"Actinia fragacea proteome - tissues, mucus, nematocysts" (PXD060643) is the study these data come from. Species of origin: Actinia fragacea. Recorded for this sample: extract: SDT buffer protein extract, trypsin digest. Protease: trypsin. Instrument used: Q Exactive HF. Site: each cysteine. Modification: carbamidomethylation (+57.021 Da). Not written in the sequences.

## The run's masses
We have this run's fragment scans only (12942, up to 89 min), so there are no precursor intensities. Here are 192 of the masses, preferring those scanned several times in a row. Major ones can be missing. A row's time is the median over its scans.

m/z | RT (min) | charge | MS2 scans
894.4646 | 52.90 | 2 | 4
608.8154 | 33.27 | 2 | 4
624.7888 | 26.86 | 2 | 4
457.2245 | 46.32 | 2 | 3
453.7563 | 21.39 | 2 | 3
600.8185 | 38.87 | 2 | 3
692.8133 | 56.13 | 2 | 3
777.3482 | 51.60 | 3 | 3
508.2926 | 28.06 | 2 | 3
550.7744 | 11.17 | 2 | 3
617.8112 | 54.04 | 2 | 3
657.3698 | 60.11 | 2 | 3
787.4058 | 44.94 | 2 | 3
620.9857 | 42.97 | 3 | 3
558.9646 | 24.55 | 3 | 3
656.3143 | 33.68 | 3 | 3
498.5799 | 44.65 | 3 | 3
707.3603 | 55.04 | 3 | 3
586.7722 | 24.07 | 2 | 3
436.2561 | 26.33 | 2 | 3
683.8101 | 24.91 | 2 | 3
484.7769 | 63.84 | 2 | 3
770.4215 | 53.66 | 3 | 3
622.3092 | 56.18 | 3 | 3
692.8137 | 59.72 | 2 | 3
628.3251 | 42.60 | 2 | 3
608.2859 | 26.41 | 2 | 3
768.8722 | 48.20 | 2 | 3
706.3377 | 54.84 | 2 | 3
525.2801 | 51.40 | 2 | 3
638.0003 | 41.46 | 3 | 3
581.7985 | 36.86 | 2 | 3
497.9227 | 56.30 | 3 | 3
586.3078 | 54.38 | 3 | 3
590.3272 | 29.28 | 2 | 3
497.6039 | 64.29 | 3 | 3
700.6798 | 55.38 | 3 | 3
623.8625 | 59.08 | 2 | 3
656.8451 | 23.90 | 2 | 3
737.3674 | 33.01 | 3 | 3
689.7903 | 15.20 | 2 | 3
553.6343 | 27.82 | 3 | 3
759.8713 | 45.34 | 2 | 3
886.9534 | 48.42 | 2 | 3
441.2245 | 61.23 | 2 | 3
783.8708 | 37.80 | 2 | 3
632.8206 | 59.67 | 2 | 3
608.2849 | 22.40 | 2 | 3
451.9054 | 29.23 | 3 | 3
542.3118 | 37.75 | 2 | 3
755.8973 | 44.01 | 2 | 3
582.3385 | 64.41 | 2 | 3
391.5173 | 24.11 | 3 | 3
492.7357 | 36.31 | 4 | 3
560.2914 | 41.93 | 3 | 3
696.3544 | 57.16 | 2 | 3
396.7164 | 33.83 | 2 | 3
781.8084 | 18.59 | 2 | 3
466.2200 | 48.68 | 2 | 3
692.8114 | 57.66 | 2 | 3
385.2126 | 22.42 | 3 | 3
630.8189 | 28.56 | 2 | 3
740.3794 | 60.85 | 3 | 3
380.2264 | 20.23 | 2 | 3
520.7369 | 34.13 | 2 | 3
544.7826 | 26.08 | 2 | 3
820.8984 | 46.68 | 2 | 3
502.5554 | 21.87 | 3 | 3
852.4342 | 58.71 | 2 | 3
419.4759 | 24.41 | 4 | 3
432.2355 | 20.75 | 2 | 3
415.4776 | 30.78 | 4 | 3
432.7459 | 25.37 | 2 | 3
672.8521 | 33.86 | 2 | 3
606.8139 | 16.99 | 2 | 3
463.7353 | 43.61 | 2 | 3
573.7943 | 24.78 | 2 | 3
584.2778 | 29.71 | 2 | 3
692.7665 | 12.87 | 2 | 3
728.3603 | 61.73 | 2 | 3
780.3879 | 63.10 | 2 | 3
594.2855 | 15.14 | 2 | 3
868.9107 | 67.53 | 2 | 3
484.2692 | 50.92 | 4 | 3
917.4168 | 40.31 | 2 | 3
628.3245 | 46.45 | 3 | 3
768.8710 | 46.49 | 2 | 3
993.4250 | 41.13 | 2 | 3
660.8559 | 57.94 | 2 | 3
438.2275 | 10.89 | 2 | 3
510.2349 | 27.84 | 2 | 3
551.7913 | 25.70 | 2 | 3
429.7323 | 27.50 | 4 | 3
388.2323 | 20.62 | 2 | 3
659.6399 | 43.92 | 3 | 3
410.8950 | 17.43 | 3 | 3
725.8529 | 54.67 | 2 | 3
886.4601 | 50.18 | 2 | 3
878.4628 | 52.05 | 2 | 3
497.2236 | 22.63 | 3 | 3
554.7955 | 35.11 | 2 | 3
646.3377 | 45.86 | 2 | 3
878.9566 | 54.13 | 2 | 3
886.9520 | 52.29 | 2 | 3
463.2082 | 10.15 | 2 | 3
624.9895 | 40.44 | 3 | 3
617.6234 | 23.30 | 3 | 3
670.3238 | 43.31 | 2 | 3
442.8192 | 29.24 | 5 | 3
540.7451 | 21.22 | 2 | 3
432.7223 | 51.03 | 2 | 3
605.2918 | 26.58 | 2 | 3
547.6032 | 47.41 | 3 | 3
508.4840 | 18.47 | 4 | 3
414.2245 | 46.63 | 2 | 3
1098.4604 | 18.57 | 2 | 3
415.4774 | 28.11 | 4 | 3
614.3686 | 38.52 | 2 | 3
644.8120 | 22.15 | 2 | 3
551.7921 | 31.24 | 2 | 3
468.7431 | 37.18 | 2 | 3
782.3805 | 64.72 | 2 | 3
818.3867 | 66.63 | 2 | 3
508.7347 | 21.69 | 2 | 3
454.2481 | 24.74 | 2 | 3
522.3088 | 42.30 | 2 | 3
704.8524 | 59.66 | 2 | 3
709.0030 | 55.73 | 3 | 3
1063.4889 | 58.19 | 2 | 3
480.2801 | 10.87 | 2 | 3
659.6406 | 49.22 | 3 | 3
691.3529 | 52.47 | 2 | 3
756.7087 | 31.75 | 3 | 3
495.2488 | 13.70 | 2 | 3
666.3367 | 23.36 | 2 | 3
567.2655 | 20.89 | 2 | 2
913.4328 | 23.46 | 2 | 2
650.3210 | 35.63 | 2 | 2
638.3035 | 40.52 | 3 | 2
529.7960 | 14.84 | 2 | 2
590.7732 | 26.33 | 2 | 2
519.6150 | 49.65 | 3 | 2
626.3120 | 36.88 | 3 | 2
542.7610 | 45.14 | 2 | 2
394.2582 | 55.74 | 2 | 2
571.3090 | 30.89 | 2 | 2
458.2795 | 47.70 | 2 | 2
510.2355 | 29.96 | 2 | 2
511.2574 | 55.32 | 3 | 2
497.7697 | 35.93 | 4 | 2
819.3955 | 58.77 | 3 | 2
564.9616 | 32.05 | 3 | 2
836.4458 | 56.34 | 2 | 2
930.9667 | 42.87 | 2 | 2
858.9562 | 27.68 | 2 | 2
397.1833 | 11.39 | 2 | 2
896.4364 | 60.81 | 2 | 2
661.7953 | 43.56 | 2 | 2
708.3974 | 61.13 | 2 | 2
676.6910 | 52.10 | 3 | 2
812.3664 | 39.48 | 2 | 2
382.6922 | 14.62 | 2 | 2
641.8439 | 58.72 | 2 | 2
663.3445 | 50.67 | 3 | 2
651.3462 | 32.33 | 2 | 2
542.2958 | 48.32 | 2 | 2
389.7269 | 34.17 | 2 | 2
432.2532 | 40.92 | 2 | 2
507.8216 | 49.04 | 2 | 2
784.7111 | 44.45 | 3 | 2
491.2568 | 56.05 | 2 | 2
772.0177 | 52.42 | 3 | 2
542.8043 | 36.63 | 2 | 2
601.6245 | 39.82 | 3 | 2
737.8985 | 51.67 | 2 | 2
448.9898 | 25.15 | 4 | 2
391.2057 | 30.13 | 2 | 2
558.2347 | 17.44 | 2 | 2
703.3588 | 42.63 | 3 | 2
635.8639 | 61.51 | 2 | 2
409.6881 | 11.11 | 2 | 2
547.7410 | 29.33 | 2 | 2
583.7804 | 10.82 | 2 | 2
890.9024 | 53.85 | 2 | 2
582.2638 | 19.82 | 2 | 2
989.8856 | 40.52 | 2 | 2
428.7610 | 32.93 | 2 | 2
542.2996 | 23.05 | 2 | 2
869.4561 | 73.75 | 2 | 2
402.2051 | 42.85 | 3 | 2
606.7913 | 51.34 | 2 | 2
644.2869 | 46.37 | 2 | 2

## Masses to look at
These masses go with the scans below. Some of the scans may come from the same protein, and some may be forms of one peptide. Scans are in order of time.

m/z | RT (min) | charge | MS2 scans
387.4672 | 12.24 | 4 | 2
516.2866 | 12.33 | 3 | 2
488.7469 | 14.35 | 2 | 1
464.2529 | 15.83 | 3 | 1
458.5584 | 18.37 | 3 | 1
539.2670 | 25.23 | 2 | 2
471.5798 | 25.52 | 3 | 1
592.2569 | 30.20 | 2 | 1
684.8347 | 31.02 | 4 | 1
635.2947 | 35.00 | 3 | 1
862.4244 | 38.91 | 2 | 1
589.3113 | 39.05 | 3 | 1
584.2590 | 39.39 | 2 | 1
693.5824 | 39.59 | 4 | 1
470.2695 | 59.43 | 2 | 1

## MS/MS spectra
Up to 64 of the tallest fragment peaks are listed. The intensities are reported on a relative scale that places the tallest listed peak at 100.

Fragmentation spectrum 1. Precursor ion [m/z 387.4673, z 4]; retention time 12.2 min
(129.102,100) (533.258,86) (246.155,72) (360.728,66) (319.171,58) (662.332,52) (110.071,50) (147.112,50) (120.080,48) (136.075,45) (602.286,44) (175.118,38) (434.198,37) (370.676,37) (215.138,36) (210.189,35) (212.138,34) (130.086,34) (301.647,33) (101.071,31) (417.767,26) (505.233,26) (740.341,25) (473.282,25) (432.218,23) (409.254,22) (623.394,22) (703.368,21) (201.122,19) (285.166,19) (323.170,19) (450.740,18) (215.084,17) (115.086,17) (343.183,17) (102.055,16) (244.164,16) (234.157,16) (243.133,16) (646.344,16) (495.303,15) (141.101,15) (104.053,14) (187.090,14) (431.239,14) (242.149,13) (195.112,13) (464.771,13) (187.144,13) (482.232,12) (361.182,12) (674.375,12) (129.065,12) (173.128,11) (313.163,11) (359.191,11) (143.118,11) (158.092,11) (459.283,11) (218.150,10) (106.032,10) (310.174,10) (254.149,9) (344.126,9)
Match: RQPIKPPQPADGSR (prob. 99%)
Fragment ions:
(129.102,100) [unknown] (533.258,86) [unknown] (246.155,72) [unknown] (360.728,66) [b6^2+] (319.171,58) [y3] (662.332,52) [unknown] (110.071,50) [unknown] (147.112,50) [unknown] (120.080,48) [unknown] (136.075,45) [unknown] (602.286,44) [y6] (175.118,38) [y1] (434.198,37) [y4] (370.676,37) [unknown] (215.138,36) [unknown] (210.189,35) [unknown] (212.138,34) [unknown] (130.086,34) [unknown] (301.647,33) [y6^2+] (101.071,31) [Q immonium] (417.767,26) [unknown] (505.233,26) [y5] (740.341,25) [unknown] (473.282,25) [b8^2+] (432.218,23) [unknown] (409.254,22) [b7^2+] (623.394,22) [b5] (703.368,21) [unknown] (201.122,19) [unknown] (285.166,19) [b2] (323.170,19) [internal-PPQ] (450.740,18) [unknown] (215.084,17) [unknown] (115.086,17) [unknown] (343.183,17) [unknown] (102.055,16) [unknown] (244.164,16) [unknown] (234.157,16) [unknown] (243.133,16) [unknown] (646.344,16) [unknown] (495.303,15) [b4] (141.101,15) [unknown] (104.053,14) [unknown] (187.090,14) [unknown] (431.239,14) [unknown] (242.149,13) [unknown] (195.112,13) [unknown] (464.771,13) [b8-NH3^2+] (187.144,13) [unknown] (482.232,12) [unknown] (361.182,12) [unknown] (674.375,12) [unknown] (129.065,12) [unknown] (173.128,11) [unknown] (313.163,11) [unknown] (359.191,11) [unknown] (143.118,11) [unknown] (158.092,11) [y1-NH3] (459.283,11) [unknown] (218.150,10) [unknown] (106.032,10) [unknown] (310.174,10) [unknown] (254.149,9) [unknown] (344.126,9) [unknown]

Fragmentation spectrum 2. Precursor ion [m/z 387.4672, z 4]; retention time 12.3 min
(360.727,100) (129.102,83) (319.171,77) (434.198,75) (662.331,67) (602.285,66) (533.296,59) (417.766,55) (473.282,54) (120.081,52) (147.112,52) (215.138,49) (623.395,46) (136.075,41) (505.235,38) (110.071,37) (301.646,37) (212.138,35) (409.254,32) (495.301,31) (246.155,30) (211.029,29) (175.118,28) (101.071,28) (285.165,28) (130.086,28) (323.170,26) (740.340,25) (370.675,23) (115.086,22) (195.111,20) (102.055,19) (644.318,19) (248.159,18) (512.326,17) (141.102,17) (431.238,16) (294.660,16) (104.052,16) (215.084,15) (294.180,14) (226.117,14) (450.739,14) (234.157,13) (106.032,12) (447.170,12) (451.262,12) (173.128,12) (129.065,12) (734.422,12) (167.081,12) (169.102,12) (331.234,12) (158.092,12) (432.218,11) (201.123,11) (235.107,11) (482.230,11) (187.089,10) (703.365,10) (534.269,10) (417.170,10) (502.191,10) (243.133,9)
Same precursor as scan 1 and at about the same time. The peaks in common include that scan's b7^2+, b8^2+, y1, y3, y4, y5, y6 and y6^2+.
Match: RQPIKPPQPADGSR (prob. 99%)
Fragment ions:
(360.727,100) [b6^2+] (129.102,83) [unknown] (319.171,77) [y3] (434.198,75) [y4] (662.331,67) [unknown] (602.285,66) [y6] (533.296,59) [unknown] (417.766,55) [unknown] (473.282,54) [b8^2+] (120.081,52) [unknown] (147.112,52) [unknown] (215.138,49) [unknown] (623.395,46) [b5] (136.075,41) [unknown] (505.235,38) [y5] (110.071,37) [unknown] (301.646,37) [y6^2+] (212.138,35) [unknown] (409.254,32) [b7^2+] (495.301,31) [b4] (246.155,30) [unknown] (211.029,29) [unknown] (175.118,28) [y1] (101.071,28) [Q immonium] (285.165,28) [b2] (130.086,28) [unknown] (323.170,26) [internal-PPQ] (740.340,25) [unknown] (370.675,23) [unknown] (115.086,22) [unknown] (195.111,20) [unknown] (102.055,19) [unknown] (644.318,19) [unknown] (248.159,18) [unknown] (512.326,17) [unknown] (141.102,17) [unknown] (431.238,16) [unknown] (294.660,16) [unknown] (104.052,16) [unknown] (215.084,15) [unknown] (294.180,14) [unknown] (226.117,14) [unknown] (450.739,14) [unknown] (234.157,13) [unknown] (106.032,12) [unknown] (447.170,12) [unknown] (451.262,12) [internal-KPPQ] (173.128,12) [unknown] (129.065,12) [unknown] (734.422,12) [unknown] (167.081,12) [unknown] (169.102,12) [unknown] (331.234,12) [unknown] (158.092,12) [y1-NH3] (432.218,11) [unknown] (201.123,11) [unknown] (235.107,11) [unknown] (482.230,11) [unknown] (187.089,10) [unknown] (703.365,10) [unknown] (534.269,10) [unknown] (417.170,10) [y4-NH3] (502.191,10) [unknown] (243.133,9) [unknown]

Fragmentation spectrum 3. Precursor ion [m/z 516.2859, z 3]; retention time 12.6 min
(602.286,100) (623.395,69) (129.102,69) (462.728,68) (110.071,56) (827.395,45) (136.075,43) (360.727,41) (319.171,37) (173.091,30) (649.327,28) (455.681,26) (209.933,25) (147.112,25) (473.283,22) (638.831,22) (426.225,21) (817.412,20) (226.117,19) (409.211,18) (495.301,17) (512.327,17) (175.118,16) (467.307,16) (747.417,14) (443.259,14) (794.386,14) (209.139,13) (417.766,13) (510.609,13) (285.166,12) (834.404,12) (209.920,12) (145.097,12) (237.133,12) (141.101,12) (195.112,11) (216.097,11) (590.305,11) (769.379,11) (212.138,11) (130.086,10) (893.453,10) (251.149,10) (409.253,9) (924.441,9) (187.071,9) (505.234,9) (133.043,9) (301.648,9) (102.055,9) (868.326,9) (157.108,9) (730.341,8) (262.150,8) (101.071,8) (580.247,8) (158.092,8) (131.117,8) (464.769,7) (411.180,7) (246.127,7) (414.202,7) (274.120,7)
The same neutral mass as scan 2, at another charge and at about the same time. Shared peaks include that scan's b6^2+, b7^2+, b8^2+, y1, y3, y5, y6 and y6^2+.
Match: RQPIKPPQPADGSR (prob. 99%)
Fragment ions:
(602.286,100) [y6] (623.395,69) [b5] (129.102,69) [unknown] (462.728,68) [y9^2+] (110.071,56) [unknown] (827.395,45) [y8] (136.075,43) [unknown] (360.727,41) [b6^2+] (319.171,37) [y3] (173.091,30) [unknown] (649.327,28) [unknown] (455.681,26) [unknown] (209.933,25) [unknown] (147.112,25) [unknown] (473.283,22) [b8^2+] (638.831,22) [unknown] (426.225,21) [unknown] (817.412,20) [unknown] (226.117,19) [internal-QP] (409.211,18) [unknown] (495.301,17) [b4] (512.327,17) [unknown] (175.118,16) [y1] (467.307,16) [a4] (747.417,14) [unknown] (443.259,14) [unknown] (794.386,14) [unknown] (209.139,13) [unknown] (417.766,13) [unknown] (510.609,13) [precursor-NH3^3+] (285.166,12) [b2] (834.404,12) [unknown] (209.920,12) [unknown] (145.097,12) [unknown] (237.133,12) [unknown] (141.101,12) [unknown] (195.112,11) [internal-PP] (216.097,11) [unknown] (590.305,11) [unknown] (769.379,11) [unknown] (212.138,11) [unknown] (130.086,10) [unknown] (893.453,10) [unknown] (251.149,10) [unknown] (409.253,9) [b7^2+] (924.441,9) [y9] (187.071,9) [internal-AD] (505.234,9) [y5] (133.043,9) [unknown] (301.648,9) [y6^2+] (102.055,9) [unknown] (868.326,9) [unknown] (157.108,9) [y1-H2O] (730.341,8) [y7] (262.150,8) [y2] (101.071,8) [Q immonium] (580.247,8) [unknown] (158.092,8) [y1-NH3] (131.117,8) [unknown] (464.769,7) [b8-NH3^2+] (411.180,7) [unknown] (246.127,7) [unknown] (414.202,7) [y8^2+] (274.120,7) [unknown]

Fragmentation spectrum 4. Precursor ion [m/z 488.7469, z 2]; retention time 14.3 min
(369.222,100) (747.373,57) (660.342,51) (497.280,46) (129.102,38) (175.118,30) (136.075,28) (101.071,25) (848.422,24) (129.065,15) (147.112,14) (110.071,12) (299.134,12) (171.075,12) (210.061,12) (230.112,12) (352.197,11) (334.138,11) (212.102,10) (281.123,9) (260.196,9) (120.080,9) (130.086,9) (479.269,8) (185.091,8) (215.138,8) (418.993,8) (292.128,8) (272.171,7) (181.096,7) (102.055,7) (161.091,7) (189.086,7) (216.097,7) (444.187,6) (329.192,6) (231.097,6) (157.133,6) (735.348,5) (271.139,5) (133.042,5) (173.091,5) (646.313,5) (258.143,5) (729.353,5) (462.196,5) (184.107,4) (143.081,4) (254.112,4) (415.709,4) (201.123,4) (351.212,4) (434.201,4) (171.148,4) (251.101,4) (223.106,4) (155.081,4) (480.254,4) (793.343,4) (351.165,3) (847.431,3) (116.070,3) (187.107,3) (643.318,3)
Match: GATSYQPPR (prob. 99%)
Fragment ions:
(369.222,100) [y3] (747.373,57) [y6] (660.342,51) [y5] (497.280,46) [y4] (129.102,38) [unknown] (175.118,30) [y1] (136.075,28) [Y immonium] (101.071,25) [a2] (848.422,24) [y7] (129.065,15) [b2] (147.112,14) [unknown] (110.071,12) [unknown] (299.134,12) [b4-H2O] (171.075,12) [internal-TS-H2O] (210.061,12) [unknown] (230.112,12) [b3] (352.197,11) [y3-NH3] (334.138,11) [unknown] (212.102,10) [b3-H2O] (281.123,9) [unknown] (260.196,9) [unknown] (120.080,9) [unknown] (130.086,9) [unknown] (479.269,8) [y4-H2O] (185.091,8) [unknown] (215.138,8) [unknown] (418.993,8) [unknown] (292.128,8) [internal-YQ] (272.171,7) [y2] (181.096,7) [unknown] (102.055,7) [unknown] (161.091,7) [internal-TS-CO] (189.086,7) [internal-TS] (216.097,7) [unknown] (444.187,6) [unknown] (329.192,6) [unknown] (231.097,6) [unknown] (157.133,6) [unknown] (735.348,5) [unknown] (271.139,5) [unknown] (133.042,5) [unknown] (173.091,5) [internal-AT] (646.313,5) [unknown] (258.143,5) [unknown] (729.353,5) [unknown] (462.196,5) [b5-H2O] (184.107,4) [unknown] (143.081,4) [unknown] (254.112,4) [unknown] (415.709,4) [y7-H2O^2+] (201.123,4) [unknown] (351.212,4) [y3-H2O] (434.201,4) [unknown] (171.148,4) [unknown] (251.101,4) [internal-SY] (223.106,4) [internal-SY-CO] (155.081,4) [internal-AT-H2O] (480.254,4) [y4-NH3] (793.343,4) [unknown] (351.165,3) [unknown] (847.431,3) [unknown] (116.070,3) [unknown] (187.107,3) [unknown] (643.318,3) [y5-NH3]

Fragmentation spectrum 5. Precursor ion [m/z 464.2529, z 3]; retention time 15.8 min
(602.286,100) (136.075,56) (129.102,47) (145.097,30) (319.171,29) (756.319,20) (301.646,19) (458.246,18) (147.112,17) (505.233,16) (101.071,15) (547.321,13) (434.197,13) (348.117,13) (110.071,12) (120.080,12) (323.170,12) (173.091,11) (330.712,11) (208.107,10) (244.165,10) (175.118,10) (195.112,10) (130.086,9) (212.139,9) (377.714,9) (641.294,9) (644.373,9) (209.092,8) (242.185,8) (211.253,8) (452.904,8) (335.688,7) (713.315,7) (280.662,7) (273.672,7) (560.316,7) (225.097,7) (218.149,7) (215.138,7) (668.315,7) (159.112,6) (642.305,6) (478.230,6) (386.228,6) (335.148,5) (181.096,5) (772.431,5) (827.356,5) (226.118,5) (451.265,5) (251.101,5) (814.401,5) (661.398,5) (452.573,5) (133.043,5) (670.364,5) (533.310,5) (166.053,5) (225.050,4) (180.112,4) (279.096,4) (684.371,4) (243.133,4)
Compared with scan 3, this peptide measures about 156.10 Da lighter. Recurring here: that scan's y1, y3, y5, y6 and y6^2+.
Match: QPIKPPQPADGSR (prob. 99%)
Fragment ions:
(602.286,100) [y6] (136.075,56) [unknown] (129.102,47) [unknown] (145.097,30) [unknown] (319.171,29) [y3] (756.319,20) [unknown] (301.646,19) [y6^2+] (458.246,18) [precursor-H2O^3+] (147.112,17) [unknown] (505.233,16) [y5] (101.071,15) [a1] (547.321,13) [b5-NH3] (434.197,13) [y4] (348.117,13) [unknown] (110.071,12) [unknown] (120.080,12) [unknown] (323.170,12) [internal-PPQ] (173.091,11) [unknown] (330.712,11) [unknown] (208.107,10) [b2-H2O] (244.165,10) [unknown] (175.118,10) [y1] (195.112,10) [unknown] (130.086,9) [unknown] (212.139,9) [unknown] (377.714,9) [unknown] (641.294,9) [unknown] (644.373,9) [b6-NH3] (209.092,8) [b2-NH3] (242.185,8) [unknown] (211.253,8) [unknown] (452.904,8) [unknown] (335.688,7) [unknown] (713.315,7) [y7-NH3] (280.662,7) [unknown] (273.672,7) [b5-H2O^2+] (560.316,7) [unknown] (225.097,7) [unknown] (218.149,7) [unknown] (215.138,7) [unknown] (668.315,7) [unknown] (159.112,6) [unknown] (642.305,6) [unknown] (478.230,6) [unknown] (386.228,6) [b7-H2O^2+] (335.148,5) [unknown] (181.096,5) [unknown] (772.431,5) [b7-NH3] (827.356,5) [unknown] (226.118,5) [b2] (451.265,5) [internal-KPPQ] (251.101,5) [unknown] (814.401,5) [unknown] (661.398,5) [b6] (452.573,5) [unknown] (133.043,5) [unknown] (670.364,5) [unknown] (533.310,5) [unknown] (166.053,5) [unknown] (225.050,4) [unknown] (180.112,4) [unknown] (279.096,4) [unknown] (684.371,4) [unknown] (243.133,4) [unknown]

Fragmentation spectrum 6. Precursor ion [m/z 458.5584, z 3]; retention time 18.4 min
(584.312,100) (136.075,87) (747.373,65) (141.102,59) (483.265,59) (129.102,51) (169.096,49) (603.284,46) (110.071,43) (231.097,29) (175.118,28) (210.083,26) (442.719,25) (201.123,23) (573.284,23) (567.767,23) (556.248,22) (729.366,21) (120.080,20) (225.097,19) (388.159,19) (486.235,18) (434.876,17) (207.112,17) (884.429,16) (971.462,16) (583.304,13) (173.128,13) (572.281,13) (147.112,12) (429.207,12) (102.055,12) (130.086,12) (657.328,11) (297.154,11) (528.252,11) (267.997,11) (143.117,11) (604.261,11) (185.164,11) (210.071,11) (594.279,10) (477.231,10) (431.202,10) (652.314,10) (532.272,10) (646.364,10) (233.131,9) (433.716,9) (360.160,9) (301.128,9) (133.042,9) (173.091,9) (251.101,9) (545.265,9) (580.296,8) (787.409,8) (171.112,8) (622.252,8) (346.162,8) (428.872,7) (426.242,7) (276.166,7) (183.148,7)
Match: APAYSHYTGGPPR (prob. 99%)
Fragment ions:
(584.312,100) [y6] (136.075,87) [Y immonium] (747.373,65) [y7] (141.102,59) [a2] (483.265,59) [y5] (129.102,51) [unknown] (169.096,49) [b2] (603.284,46) [y11^2+] (110.071,43) [H immonium] (231.097,29) [unknown] (175.118,28) [y1] (210.083,26) [unknown] (442.719,25) [y8^2+] (201.123,23) [unknown] (573.284,23) [unknown] (567.767,23) [y10^2+] (556.248,22) [internal-PAYSH] (729.366,21) [y7-H2O] (120.080,20) [unknown] (225.097,19) [internal-SH] (388.159,19) [internal-YSH] (486.235,18) [y9^2+] (434.876,17) [y12^3+] (207.112,17) [unknown] (884.429,16) [y8] (971.462,16) [y9] (583.304,13) [unknown] (173.128,13) [unknown] (572.281,13) [unknown] (147.112,12) [unknown] (429.207,12) [unknown] (102.055,12) [unknown] (130.086,12) [unknown] (657.328,11) [unknown] (297.154,11) [unknown] (528.252,11) [unknown] (267.997,11) [unknown] (143.117,11) [unknown] (604.261,11) [unknown] (185.164,11) [unknown] (210.071,11) [unknown] (594.279,10) [y11-H2O^2+] (477.231,10) [y9-H2O^2+] (431.202,10) [unknown] (652.314,10) [unknown] (532.272,10) [unknown] (646.364,10) [unknown] (233.131,9) [unknown] (433.716,9) [y8-H2O^2+] (360.160,9) [unknown] (301.128,9) [internal-HY] (133.042,9) [unknown] (173.091,9) [unknown] (251.101,9) [internal-YS] (545.265,9) [unknown] (580.296,8) [unknown] (787.409,8) [unknown] (171.112,8) [unknown] (622.252,8) [unknown] (346.162,8) [unknown] (428.872,7) [unknown] (426.242,7) [y4] (276.166,7) [unknown] (183.148,7) [unknown]

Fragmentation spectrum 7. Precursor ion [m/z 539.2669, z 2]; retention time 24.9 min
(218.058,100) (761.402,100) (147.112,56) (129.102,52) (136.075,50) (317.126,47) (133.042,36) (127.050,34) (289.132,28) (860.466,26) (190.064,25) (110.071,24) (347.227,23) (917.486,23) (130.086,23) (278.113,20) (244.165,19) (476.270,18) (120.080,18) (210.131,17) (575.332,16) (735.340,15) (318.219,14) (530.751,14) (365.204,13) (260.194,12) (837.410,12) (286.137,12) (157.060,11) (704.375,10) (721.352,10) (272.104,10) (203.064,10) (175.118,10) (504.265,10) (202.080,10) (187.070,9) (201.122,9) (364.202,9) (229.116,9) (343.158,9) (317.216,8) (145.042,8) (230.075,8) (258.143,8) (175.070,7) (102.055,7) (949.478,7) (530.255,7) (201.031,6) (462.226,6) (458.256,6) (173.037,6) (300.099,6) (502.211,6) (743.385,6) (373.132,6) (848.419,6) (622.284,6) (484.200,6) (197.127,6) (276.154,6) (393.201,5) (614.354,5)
Match: CGVNARCIK (prob. 99%)
Fragment ions:
(218.058,100) [b2] (761.402,100) [y6] (147.112,56) [y1] (129.102,52) [y1-H2O] (136.075,50) [unknown] (317.126,47) [b3] (133.042,36) [a1] (127.050,34) [unknown] (289.132,28) [a3] (860.466,26) [y7] (190.064,25) [a2] (110.071,24) [unknown] (347.227,23) [unknown] (917.486,23) [y8] (130.086,23) [y1-NH3] (278.113,20) [unknown] (244.165,19) [unknown] (476.270,18) [unknown] (120.080,18) [unknown] (210.131,17) [unknown] (575.332,16) [unknown] (735.340,15) [unknown] (318.219,14) [unknown] (530.751,14) [precursor-NH3^2+] (365.204,13) [unknown] (260.194,12) [y2] (837.410,12) [unknown] (286.137,12) [unknown] (157.060,11) [unknown] (704.375,10) [unknown] (721.352,10) [unknown] (272.104,10) [unknown] (203.064,10) [unknown] (175.118,10) [unknown] (504.265,10) [unknown] (202.080,10) [unknown] (187.070,9) [unknown] (201.122,9) [unknown] (364.202,9) [unknown] (229.116,9) [unknown] (343.158,9) [unknown] (317.216,8) [unknown] (145.042,8) [unknown] (230.075,8) [unknown] (258.143,8) [unknown] (175.070,7) [unknown] (102.055,7) [unknown] (949.478,7) [unknown] (530.255,7) [precursor-H2O^2+] (201.031,6) [unknown] (462.226,6) [unknown] (458.256,6) [unknown] (173.037,6) [unknown] (300.099,6) [unknown] (502.211,6) [b5] (743.385,6) [unknown] (373.132,6) [unknown] (848.419,6) [unknown] (622.284,6) [unknown] (484.200,6) [b5-H2O] (197.127,6) [unknown] (276.154,6) [unknown] (393.201,5) [unknown] (614.354,5) [unknown]

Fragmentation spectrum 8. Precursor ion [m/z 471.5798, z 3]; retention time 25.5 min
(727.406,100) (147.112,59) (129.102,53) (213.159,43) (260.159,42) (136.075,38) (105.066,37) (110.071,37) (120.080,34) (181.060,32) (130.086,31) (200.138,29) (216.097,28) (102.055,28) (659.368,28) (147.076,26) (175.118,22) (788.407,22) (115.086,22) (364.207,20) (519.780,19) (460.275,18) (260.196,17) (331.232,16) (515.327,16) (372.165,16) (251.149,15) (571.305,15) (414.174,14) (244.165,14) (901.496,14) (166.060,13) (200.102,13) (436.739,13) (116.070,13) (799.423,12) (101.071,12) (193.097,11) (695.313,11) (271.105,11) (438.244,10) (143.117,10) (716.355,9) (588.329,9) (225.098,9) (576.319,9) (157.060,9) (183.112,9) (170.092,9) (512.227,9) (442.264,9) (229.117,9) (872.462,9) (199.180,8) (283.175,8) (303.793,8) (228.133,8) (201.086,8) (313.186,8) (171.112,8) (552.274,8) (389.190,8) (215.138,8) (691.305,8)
Match: NM[+15.9949]IHIEAQEAIK (prob. 99%)
Fragment ions:
(727.406,100) [unknown] (147.112,59) [y1] (129.102,53) [y1-H2O] (213.159,43) [unknown] (260.159,42) [unknown] (136.075,38) [unknown] (105.066,37) [unknown] (110.071,37) [H immonium] (120.080,34) [unknown] (181.060,32) [unknown] (130.086,31) [y1-NH3] (200.138,29) [unknown] (216.097,28) [unknown] (102.055,28) [E immonium] (659.368,28) [y6] (147.076,26) [unknown] (175.118,22) [unknown] (788.407,22) [y7] (115.086,22) [unknown] (364.207,20) [unknown] (519.780,19) [y9^2+] (460.275,18) [y4] (260.196,17) [y2] (331.232,16) [y3] (515.327,16) [unknown] (372.165,16) [unknown] (251.149,15) [unknown] (571.305,15) [y5-NH3] (414.174,14) [unknown] (244.165,14) [unknown] (901.496,14) [y8] (166.060,13) [unknown] (200.102,13) [unknown] (436.739,13) [unknown] (116.070,13) [unknown] (799.423,12) [unknown] (101.071,12) [Q immonium] (193.097,11) [unknown] (695.313,11) [unknown] (271.105,11) [unknown] (438.244,10) [unknown] (143.117,10) [unknown] (716.355,9) [unknown] (588.329,9) [y5] (225.098,9) [unknown] (576.319,9) [y10^2+] (157.060,9) [unknown] (183.112,9) [unknown] (170.092,9) [unknown] (512.227,9) [b4] (442.264,9) [y4-H2O] (229.117,9) [unknown] (872.462,9) [unknown] (199.180,8) [unknown] (283.175,8) [unknown] (303.793,8) [unknown] (228.133,8) [unknown] (201.086,8) [unknown] (313.186,8) [unknown] (171.112,8) [unknown] (552.274,8) [unknown] (389.190,8) [unknown] (215.138,8) [unknown] (691.305,8) [unknown]

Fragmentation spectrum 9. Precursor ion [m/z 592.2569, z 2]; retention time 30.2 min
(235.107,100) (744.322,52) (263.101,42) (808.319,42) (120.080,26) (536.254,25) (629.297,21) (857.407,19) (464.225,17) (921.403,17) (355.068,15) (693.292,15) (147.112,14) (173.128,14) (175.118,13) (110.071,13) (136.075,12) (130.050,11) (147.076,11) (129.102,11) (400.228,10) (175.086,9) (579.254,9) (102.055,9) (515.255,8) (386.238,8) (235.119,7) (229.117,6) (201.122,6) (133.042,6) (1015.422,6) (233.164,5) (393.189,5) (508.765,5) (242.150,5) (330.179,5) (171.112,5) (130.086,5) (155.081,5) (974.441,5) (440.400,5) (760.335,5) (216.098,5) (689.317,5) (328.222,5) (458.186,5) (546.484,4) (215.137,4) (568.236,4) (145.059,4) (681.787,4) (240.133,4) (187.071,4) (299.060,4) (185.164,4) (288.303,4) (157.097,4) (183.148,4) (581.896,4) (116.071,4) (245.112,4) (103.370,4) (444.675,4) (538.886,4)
Match: DFIDNDAAM[+15.9949]R (prob. 99%)
Fragment ions:
(235.107,100) [a2] (744.322,52) [y7-CH4SO] (263.101,42) [b2] (808.319,42) [y7] (120.080,26) [F immonium] (536.254,25) [unknown] (629.297,21) [y6-CH4SO] (857.407,19) [y8-CH4SO] (464.225,17) [y4] (921.403,17) [y8] (355.068,15) [unknown] (693.292,15) [y6] (147.112,14) [unknown] (173.128,14) [unknown] (175.118,13) [y1] (110.071,13) [unknown] (136.075,12) [unknown] (130.050,11) [unknown] (147.076,11) [unknown] (129.102,11) [unknown] (400.228,10) [y4-CH4SO] (175.086,9) [unknown] (579.254,9) [y5] (102.055,9) [unknown] (515.255,8) [y5-CH4SO] (386.238,8) [unknown] (235.119,7) [unknown] (229.117,6) [unknown] (201.122,6) [unknown] (133.042,6) [unknown] (1015.422,6) [unknown] (233.164,5) [unknown] (393.189,5) [y3] (508.765,5) [unknown] (242.150,5) [unknown] (330.179,5) [unknown] (171.112,5) [unknown] (130.086,5) [unknown] (155.081,5) [unknown] (974.441,5) [unknown] (440.400,5) [unknown] (760.335,5) [unknown] (216.098,5) [unknown] (689.317,5) [unknown] (328.222,5) [unknown] (458.186,5) [internal-IDND] (546.484,4) [unknown] (215.137,4) [unknown] (568.236,4) [unknown] (145.059,4) [unknown] (681.787,4) [unknown] (240.133,4) [unknown] (187.071,4) [unknown] (299.060,4) [unknown] (185.164,4) [unknown] (288.303,4) [unknown] (157.097,4) [unknown] (183.148,4) [unknown] (581.896,4) [unknown] (116.071,4) [unknown] (245.112,4) [unknown] (103.370,4) [unknown] (444.675,4) [unknown] (538.886,4) [unknown]

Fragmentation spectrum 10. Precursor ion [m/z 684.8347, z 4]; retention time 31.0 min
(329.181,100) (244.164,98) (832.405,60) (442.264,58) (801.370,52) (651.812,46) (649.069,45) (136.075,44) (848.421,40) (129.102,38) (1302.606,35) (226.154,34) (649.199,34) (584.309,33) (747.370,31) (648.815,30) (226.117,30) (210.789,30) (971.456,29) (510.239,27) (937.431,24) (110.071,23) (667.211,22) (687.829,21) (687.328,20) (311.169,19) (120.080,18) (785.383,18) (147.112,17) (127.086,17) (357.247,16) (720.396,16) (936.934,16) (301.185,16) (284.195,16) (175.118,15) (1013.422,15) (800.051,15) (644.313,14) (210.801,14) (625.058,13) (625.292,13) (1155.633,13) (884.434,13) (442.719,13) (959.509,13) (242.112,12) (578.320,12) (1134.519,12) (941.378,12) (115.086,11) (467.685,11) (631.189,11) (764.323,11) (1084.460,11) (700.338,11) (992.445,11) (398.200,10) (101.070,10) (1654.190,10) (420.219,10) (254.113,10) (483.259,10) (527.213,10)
Compared with scan 6, the neutral mass is about 1362.66 Da heavier. Recurring here: scan 6's y1, y5, y6, y7, y8, y8^2+ and y9.
Match: SGPPQTAPKPSSPMAPAYSHYTGGPPR (prob. 99%)
Fragment ions:
(329.181,100) [unknown] (244.164,98) [unknown] (832.405,60) [y24^3+] (442.264,58) [unknown] (801.370,52) [y15^2+] (651.812,46) [y12^2+] (649.069,45) [y25^4+ isotope] (136.075,44) [Y immonium] (848.421,40) [unknown] (129.102,38) [unknown] (1302.606,35) [y12] (226.154,34) [unknown] (649.199,34) [unknown] (584.309,33) [y6] (747.370,31) [y7] (648.815,30) [y25^4+] (226.117,30) [unknown] (210.789,30) [unknown] (971.456,29) [y9] (510.239,27) [unknown] (937.431,24) [y18^2+ isotope] (110.071,23) [H immonium] (667.211,22) [unknown] (687.829,21) [y13^2+ isotope] (687.328,20) [y13^2+] (311.169,19) [unknown] (120.080,18) [unknown] (785.383,18) [unknown] (147.112,17) [unknown] (127.086,17) [unknown] (357.247,16) [unknown] (720.396,16) [unknown] (936.934,16) [y18^2+] (301.185,16) [unknown] (284.195,16) [unknown] (175.118,15) [y1] (1013.422,15) [unknown] (800.051,15) [y23^3+] (644.313,14) [unknown] (210.801,14) [unknown] (625.058,13) [unknown] (625.292,13) [unknown] (1155.633,13) [unknown] (884.434,13) [y8] (442.719,13) [y8^2+] (959.509,13) [unknown] (242.112,12) [b3] (578.320,12) [unknown] (1134.519,12) [y10] (941.378,12) [unknown] (115.086,11) [unknown] (467.685,11) [unknown] (631.189,11) [unknown] (764.323,11) [unknown] (1084.460,11) [unknown] (700.338,11) [unknown] (992.445,11) [y19-NH3^2+] (398.200,10) [internal-PQTA] (101.070,10) [Q immonium] (1654.190,10) [unknown] (420.219,10) [unknown] (254.113,10) [unknown] (483.259,10) [y5] (527.213,10) [unknown]

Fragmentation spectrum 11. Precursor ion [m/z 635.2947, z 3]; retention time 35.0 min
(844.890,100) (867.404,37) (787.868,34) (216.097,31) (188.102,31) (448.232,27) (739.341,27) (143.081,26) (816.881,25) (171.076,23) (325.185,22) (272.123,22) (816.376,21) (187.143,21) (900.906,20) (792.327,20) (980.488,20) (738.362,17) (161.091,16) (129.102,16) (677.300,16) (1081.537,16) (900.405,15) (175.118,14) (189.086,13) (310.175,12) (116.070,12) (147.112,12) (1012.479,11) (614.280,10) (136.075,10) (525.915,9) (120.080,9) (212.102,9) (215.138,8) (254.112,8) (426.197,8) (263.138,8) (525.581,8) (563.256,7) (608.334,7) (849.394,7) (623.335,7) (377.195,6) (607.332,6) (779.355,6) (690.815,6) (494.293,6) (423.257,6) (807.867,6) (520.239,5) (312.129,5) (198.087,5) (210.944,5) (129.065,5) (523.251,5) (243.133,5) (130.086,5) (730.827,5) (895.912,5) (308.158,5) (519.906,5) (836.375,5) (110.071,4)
Match: NTGGPPGRDFIDNDAAMR (prob. 99%)
Fragment ions:
(844.890,100) [y16^2+] (867.404,37) [unknown] (787.868,34) [y14^2+] (216.097,31) [b2] (188.102,31) [a2] (448.232,27) [y4] (739.341,27) [y13^2+] (143.081,26) [internal-AA] (816.881,25) [y15^2+ isotope] (171.076,23) [unknown] (325.185,22) [unknown] (272.123,22) [unknown] (816.376,21) [y15^2+] (187.143,21) [unknown] (900.906,20) [unknown] (792.327,20) [y7] (980.488,20) [unknown] (738.362,17) [unknown] (161.091,16) [unknown] (129.102,16) [unknown] (677.300,16) [y6] (1081.537,16) [unknown] (900.405,15) [unknown] (175.118,14) [y1] (189.086,13) [unknown] (310.175,12) [unknown] (116.070,12) [unknown] (147.112,12) [unknown] (1012.479,11) [unknown] (614.280,10) [unknown] (136.075,10) [unknown] (525.915,9) [unknown] (120.080,9) [F immonium] (212.102,9) [internal-GGP] (215.138,8) [unknown] (254.112,8) [unknown] (426.197,8) [unknown] (263.138,8) [unknown] (525.581,8) [unknown] (563.256,7) [y5] (608.334,7) [unknown] (849.394,7) [unknown] (623.335,7) [unknown] (377.195,6) [y3] (607.332,6) [unknown] (779.355,6) [y14-NH3^2+] (690.815,6) [y12^2+] (494.293,6) [unknown] (423.257,6) [unknown] (807.867,6) [y15-NH3^2+] (520.239,5) [unknown] (312.129,5) [b4-H2O] (198.087,5) [b2-H2O] (210.944,5) [unknown] (129.065,5) [unknown] (523.251,5) [unknown] (243.133,5) [unknown] (130.086,5) [unknown] (730.827,5) [y13-NH3^2+] (895.912,5) [unknown] (308.158,5) [unknown] (519.906,5) [unknown] (836.375,5) [y16-NH3^2+] (110.071,4) [unknown]

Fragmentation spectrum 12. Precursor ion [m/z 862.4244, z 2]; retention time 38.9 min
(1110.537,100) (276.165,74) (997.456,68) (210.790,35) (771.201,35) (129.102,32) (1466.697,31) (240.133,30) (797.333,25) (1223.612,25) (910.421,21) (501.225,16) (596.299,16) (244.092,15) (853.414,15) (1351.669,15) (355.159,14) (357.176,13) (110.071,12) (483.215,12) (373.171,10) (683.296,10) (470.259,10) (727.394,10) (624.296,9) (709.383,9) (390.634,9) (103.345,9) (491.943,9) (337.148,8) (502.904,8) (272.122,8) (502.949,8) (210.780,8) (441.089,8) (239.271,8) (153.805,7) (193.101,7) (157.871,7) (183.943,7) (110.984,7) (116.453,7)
Match: EKDQILSINYEDTR (prob. 90%)
Fragment ions:
(1110.537,100) [y9] (276.165,74) [y2] (997.456,68) [y8] (210.790,35) [unknown] (771.201,35) [unknown] (129.102,32) [unknown] (1466.697,31) [y12] (240.133,30) [b2-H2O] (797.333,25) [y6] (1223.612,25) [y10] (910.421,21) [y7] (501.225,16) [b4] (596.299,16) [b5-H2O] (244.092,15) [internal-DQ] (853.414,15) [precursor-H2O^2+] (1351.669,15) [y11] (355.159,14) [b3-H2O] (357.176,13) [internal-DQI] (110.071,12) [unknown] (483.215,12) [b4-H2O] (373.171,10) [b3] (683.296,10) [y5] (470.259,10) [internal-DQIL] (727.394,10) [b6] (624.296,9) [unknown] (709.383,9) [b6-H2O] (390.634,9) [unknown] (103.345,9) [unknown] (491.943,9) [unknown] (337.148,8) [unknown] (502.904,8) [unknown] (272.122,8) [unknown] (502.949,8) [unknown] (210.780,8) [unknown] (441.089,8) [unknown] (239.271,8) [unknown] (153.805,7) [unknown] (193.101,7) [unknown] (157.871,7) [unknown] (183.943,7) [unknown] (110.984,7) [unknown] (116.453,7) [unknown]

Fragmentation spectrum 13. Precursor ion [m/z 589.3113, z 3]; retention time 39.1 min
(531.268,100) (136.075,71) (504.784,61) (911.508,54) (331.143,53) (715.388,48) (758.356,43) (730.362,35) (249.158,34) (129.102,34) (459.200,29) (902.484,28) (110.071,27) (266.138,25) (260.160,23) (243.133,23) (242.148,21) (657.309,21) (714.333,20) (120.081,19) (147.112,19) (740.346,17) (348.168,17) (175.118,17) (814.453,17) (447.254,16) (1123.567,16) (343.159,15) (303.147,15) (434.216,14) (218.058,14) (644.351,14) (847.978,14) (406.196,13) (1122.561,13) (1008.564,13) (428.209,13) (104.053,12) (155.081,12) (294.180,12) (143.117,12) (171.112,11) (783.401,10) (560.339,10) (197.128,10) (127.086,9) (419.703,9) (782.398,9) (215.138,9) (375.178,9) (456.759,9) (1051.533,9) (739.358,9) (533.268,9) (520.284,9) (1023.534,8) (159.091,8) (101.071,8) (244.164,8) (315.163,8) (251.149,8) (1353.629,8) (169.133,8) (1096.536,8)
Match: MSRPGQTPPVALPGMAR (prob. 99%)
Fragment ions:
(531.268,100) [y5] (136.075,71) [unknown] (504.784,61) [y10^2+] (911.508,54) [y9] (331.143,53) [unknown] (715.388,48) [y7] (758.356,43) [b7] (730.362,35) [a7] (249.158,34) [unknown] (129.102,34) [unknown] (459.200,29) [unknown] (902.484,28) [unknown] (110.071,27) [unknown] (266.138,25) [y5^2+] (260.160,23) [unknown] (243.133,23) [unknown] (242.148,21) [unknown] (657.309,21) [b6] (714.333,20) [unknown] (120.081,19) [unknown] (147.112,19) [unknown] (740.346,17) [b7-H2O] (348.168,17) [unknown] (175.118,17) [y1] (814.453,17) [y8] (447.254,16) [unknown] (1123.567,16) [b11 isotope] (343.159,15) [unknown] (303.147,15) [unknown] (434.216,14) [y4] (218.058,14) [unknown] (644.351,14) [y6] (847.978,14) [unknown] (406.196,13) [unknown] (1122.561,13) [b11] (1008.564,13) [y10] (428.209,13) [b8^2+] (104.053,12) [M immonium] (155.081,12) [unknown] (294.180,12) [internal-PPV] (143.117,12) [unknown] (171.112,11) [unknown] (783.401,10) [unknown] (560.339,10) [unknown] (197.128,10) [unknown] (127.086,9) [unknown] (419.703,9) [unknown] (782.398,9) [unknown] (215.138,9) [unknown] (375.178,9) [b3] (456.759,9) [unknown] (1051.533,9) [b10] (739.358,9) [unknown] (533.268,9) [unknown] (520.284,9) [unknown] (1023.534,8) [a10] (159.091,8) [unknown] (101.071,8) [Q immonium] (244.164,8) [unknown] (315.163,8) [unknown] (251.149,8) [unknown] (1353.629,8) [unknown] (169.133,8) [unknown] (1096.536,8) [unknown]

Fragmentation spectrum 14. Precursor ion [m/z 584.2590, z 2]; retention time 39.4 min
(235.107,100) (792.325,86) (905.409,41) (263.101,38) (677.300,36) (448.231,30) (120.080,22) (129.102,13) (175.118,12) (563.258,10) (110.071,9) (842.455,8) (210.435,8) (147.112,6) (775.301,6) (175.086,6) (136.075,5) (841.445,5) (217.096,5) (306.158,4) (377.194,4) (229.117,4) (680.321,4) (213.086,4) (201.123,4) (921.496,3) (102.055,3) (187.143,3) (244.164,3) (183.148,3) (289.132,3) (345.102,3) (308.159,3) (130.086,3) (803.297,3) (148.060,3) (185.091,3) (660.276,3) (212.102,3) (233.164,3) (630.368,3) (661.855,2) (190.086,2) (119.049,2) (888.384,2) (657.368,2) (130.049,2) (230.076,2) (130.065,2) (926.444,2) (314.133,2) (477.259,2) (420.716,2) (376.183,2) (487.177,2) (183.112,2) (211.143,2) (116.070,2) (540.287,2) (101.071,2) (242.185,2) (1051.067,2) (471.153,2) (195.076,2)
Relative to scan 9, this peptide measures about 16.00 Da lighter. The peaks in common include that scan's b2 and y1. Shifted by that mass: that scan's y3 to 377.19, y4 to 448.23, y5 to 563.26, y6 to 677.30, y7 to 792.33.
Match: DFIDNDAAMR (prob. 99%)
Fragment ions:
(235.107,100) [a2] (792.325,86) [y7] (905.409,41) [y8] (263.101,38) [b2] (677.300,36) [y6] (448.231,30) [y4] (120.080,22) [F immonium] (129.102,13) [unknown] (175.118,12) [y1] (563.258,10) [y5] (110.071,9) [unknown] (842.455,8) [unknown] (210.435,8) [unknown] (147.112,6) [unknown] (775.301,6) [y7-NH3] (175.086,6) [unknown] (136.075,5) [unknown] (841.445,5) [unknown] (217.096,5) [unknown] (306.158,4) [y2] (377.194,4) [y3] (229.117,4) [internal-ID] (680.321,4) [unknown] (213.086,4) [unknown] (201.123,4) [internal-ID-CO] (921.496,3) [unknown] (102.055,3) [unknown] (187.143,3) [unknown] (244.164,3) [unknown] (183.148,3) [unknown] (289.132,3) [y2-NH3] (345.102,3) [internal-DND] (308.159,3) [unknown] (130.086,3) [unknown] (803.297,3) [unknown] (148.060,3) [unknown] (185.091,3) [unknown] (660.276,3) [y6-NH3] (212.102,3) [unknown] (233.164,3) [unknown] (630.368,3) [unknown] (661.855,2) [unknown] (190.086,2) [unknown] (119.049,2) [unknown] (888.384,2) [y8-NH3] (657.368,2) [unknown] (130.049,2) [unknown] (230.076,2) [internal-DN] (130.065,2) [unknown] (926.444,2) [unknown] (314.133,2) [unknown] (477.259,2) [unknown] (420.716,2) [unknown] (376.183,2) [b3] (487.177,2) [unknown] (183.112,2) [unknown] (211.143,2) [unknown] (116.070,2) [unknown] (540.287,2) [unknown] (101.071,2) [unknown] (242.185,2) [unknown] (1051.067,2) [unknown] (471.153,2) [unknown] (195.076,2) [unknown]

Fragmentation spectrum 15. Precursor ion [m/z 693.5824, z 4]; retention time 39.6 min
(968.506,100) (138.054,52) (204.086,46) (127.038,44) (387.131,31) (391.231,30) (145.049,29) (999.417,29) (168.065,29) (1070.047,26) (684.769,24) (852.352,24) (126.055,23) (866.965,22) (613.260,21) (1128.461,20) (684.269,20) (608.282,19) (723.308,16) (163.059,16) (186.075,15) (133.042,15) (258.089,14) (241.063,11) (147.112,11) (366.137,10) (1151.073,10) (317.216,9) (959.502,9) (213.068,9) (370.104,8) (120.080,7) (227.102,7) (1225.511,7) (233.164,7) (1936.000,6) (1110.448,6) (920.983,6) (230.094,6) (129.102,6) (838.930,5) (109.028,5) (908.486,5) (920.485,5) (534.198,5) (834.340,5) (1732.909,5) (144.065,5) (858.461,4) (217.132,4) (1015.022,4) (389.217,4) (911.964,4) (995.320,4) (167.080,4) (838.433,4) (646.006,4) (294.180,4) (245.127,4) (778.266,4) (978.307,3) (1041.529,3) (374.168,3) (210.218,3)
Match: LFQVDHSKN[+1038.3751]FSILGK (prob. 90%)
Fragment ions:
(968.506,100) [Y1^2+] (138.054,52) [ox HexNAc fragment] (204.086,46) [ox HexNAc] (127.038,44) [unknown] (387.131,31) [unknown] (391.231,30) [unknown] (145.049,29) [unknown] (999.417,29) [unknown] (168.065,29) [ox HexNAc-2H2O] (1070.047,26) [Y2^2+] (684.769,24) [unknown] (852.352,24) [unknown] (126.055,23) [unknown] (866.965,22) [Y0^2+] (613.260,21) [unknown] (1128.461,20) [unknown] (684.269,20) [unknown] (608.282,19) [unknown] (723.308,16) [unknown] (163.059,16) [unknown] (186.075,15) [ox HexNAc-H2O] (133.042,15) [unknown] (258.089,14) [unknown] (241.063,11) [unknown] (147.112,11) [y1] (366.137,10) [ox HexHexNAc] (1151.073,10) [Y3^2+] (317.216,9) [y3] (959.502,9) [unknown] (213.068,9) [unknown] (370.104,8) [unknown] (120.080,7) [F immonium] (227.102,7) [unknown] (1225.511,7) [unknown] (233.164,7) [a2] (1936.000,6) [Y1] (1110.448,6) [unknown] (920.983,6) [unknown] (230.094,6) [unknown] (129.102,6) [y1-H2O] (838.930,5) [unknown] (109.028,5) [unknown] (908.486,5) [unknown] (920.485,5) [unknown] (534.198,5) [unknown] (834.340,5) [unknown] (1732.909,5) [Y0] (144.065,5) [ox HexNAc fragment] (858.461,4) [unknown] (217.132,4) [unknown] (1015.022,4) [unknown] (389.217,4) [b3] (911.964,4) [unknown] (995.320,4) [unknown] (167.080,4) [unknown] (838.433,4) [unknown] (646.006,4) [Y1^3+] (294.180,4) [unknown] (245.127,4) [unknown] (778.266,4) [unknown] (978.307,3) [unknown] (1041.529,3) [Y1+Fuc^2+] (374.168,3) [unknown] (210.218,3) [unknown]

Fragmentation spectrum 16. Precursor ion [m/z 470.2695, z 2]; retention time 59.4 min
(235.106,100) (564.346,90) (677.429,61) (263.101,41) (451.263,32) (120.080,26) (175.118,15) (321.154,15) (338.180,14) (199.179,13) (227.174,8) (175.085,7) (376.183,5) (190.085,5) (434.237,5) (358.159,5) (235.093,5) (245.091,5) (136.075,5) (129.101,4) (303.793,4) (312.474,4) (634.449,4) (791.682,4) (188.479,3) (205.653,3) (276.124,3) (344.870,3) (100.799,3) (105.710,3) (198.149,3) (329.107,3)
Match: DFIILYR (prob. 99%)
Fragment ions:
(235.106,100) [a2] (564.346,90) [y4] (677.429,61) [y5] (263.101,41) [b2] (451.263,32) [y3] (120.080,26) [F immonium] (175.118,15) [y1] (321.154,15) [y2-NH3] (338.180,14) [y2] (199.179,13) [internal-II-CO] (227.174,8) [internal-II] (175.085,7) [unknown] (376.183,5) [b3] (190.085,5) [unknown] (434.237,5) [y3-NH3] (358.159,5) [unknown] (235.093,5) [unknown] (245.091,5) [b2-H2O] (136.075,5) [Y immonium] (129.101,4) [unknown] (303.793,4) [unknown] (312.474,4) [unknown] (634.449,4) [unknown] (791.682,4) [unknown] (188.479,3) [unknown] (205.653,3) [unknown] (276.124,3) [unknown] (344.870,3) [unknown] (100.799,3) [unknown] (105.710,3) [unknown] (198.149,3) [unknown] (329.107,3) [unknown]

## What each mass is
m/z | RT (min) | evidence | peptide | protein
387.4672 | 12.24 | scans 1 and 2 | RQPIKPPQPADGSR | PDZ and LIM domain protein 5-like isoform X2 (A0A6P8J3P7)
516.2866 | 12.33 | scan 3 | RQPIKPPQPADGSR | PDZ and LIM domain protein 5-like isoform X2 (A0A6P8J3P7)
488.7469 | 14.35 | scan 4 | GATSYQPPR | PDZ and LIM domain protein 5-like isoform X2 (A0A6P8J3P7)
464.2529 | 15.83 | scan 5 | QPIKPPQPADGSR | PDZ and LIM domain protein 5-like isoform X2 (A0A6P8J3P7)
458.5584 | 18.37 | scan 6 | APAYSHYTGGPPR | PDZ and LIM domain protein 5-like isoform X2 (A0A6P8J3P7)
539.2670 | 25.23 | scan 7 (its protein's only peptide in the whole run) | CGVNARCIK | Fibropellin-1-like (A0A6P8IEL2) (rests on one peptide)
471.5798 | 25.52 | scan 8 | NM[+15.9949]IHIEAQEAIK | PDZ and LIM domain protein 5-like isoform X2 (A0A6P8J3P7)
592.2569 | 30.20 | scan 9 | DFIDNDAAM[+15.9949]R | PDZ and LIM domain protein 5-like isoform X2 (A0A6P8J3P7)
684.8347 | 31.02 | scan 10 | SGPPQTAPKPSSPMAPAYSHYTGGPPR | PDZ and LIM domain protein 5-like isoform X2 (A0A6P8J3P7)
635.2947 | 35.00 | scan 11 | NTGGPPGRDFIDNDAAMR | PDZ and LIM domain protein 5-like isoform X2 (A0A6P8J3P7)
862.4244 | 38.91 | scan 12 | EKDQILSINYEDTR | PDZ and LIM domain protein 5-like isoform X2 (A0A6P8J3P7)
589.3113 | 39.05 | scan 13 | MSRPGQTPPVALPGMAR | PDZ and LIM domain protein 5-like isoform X2 (A0A6P8J3P7)
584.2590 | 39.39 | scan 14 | DFIDNDAAMR | PDZ and LIM domain protein 5-like isoform X2 (A0A6P8J3P7)
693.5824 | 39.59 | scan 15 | LFQVDHSKN[+1038.3751]FSILGK | Mammalian ependymin-related protein 1-like (A0A6P8I695)
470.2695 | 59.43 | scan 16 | DFIILYR | Mammalian ependymin-related protein 1-like (A0A6P8I695)

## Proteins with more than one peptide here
- Scans 1, 2, 3, 4, 5, 6, 8, 9, 10, 11, 12, 13 and 14: 10 peptides of PDZ and LIM domain protein 5-like isoform X2 (LOC116308055, A0A6P8J3P7, Actinia tenebrosa). These scans cover residues 50-75, 121-129, 146-190, 330-346 and 396-409 of its 586 residues.
- Scans 15 and 16: 2 peptides of Mammalian ependymin-related protein 1-like (LOC116299581, A0A6P8I695, Actinia tenebrosa). These scans cover residues 32-46 and 73-79 of its 209 residues.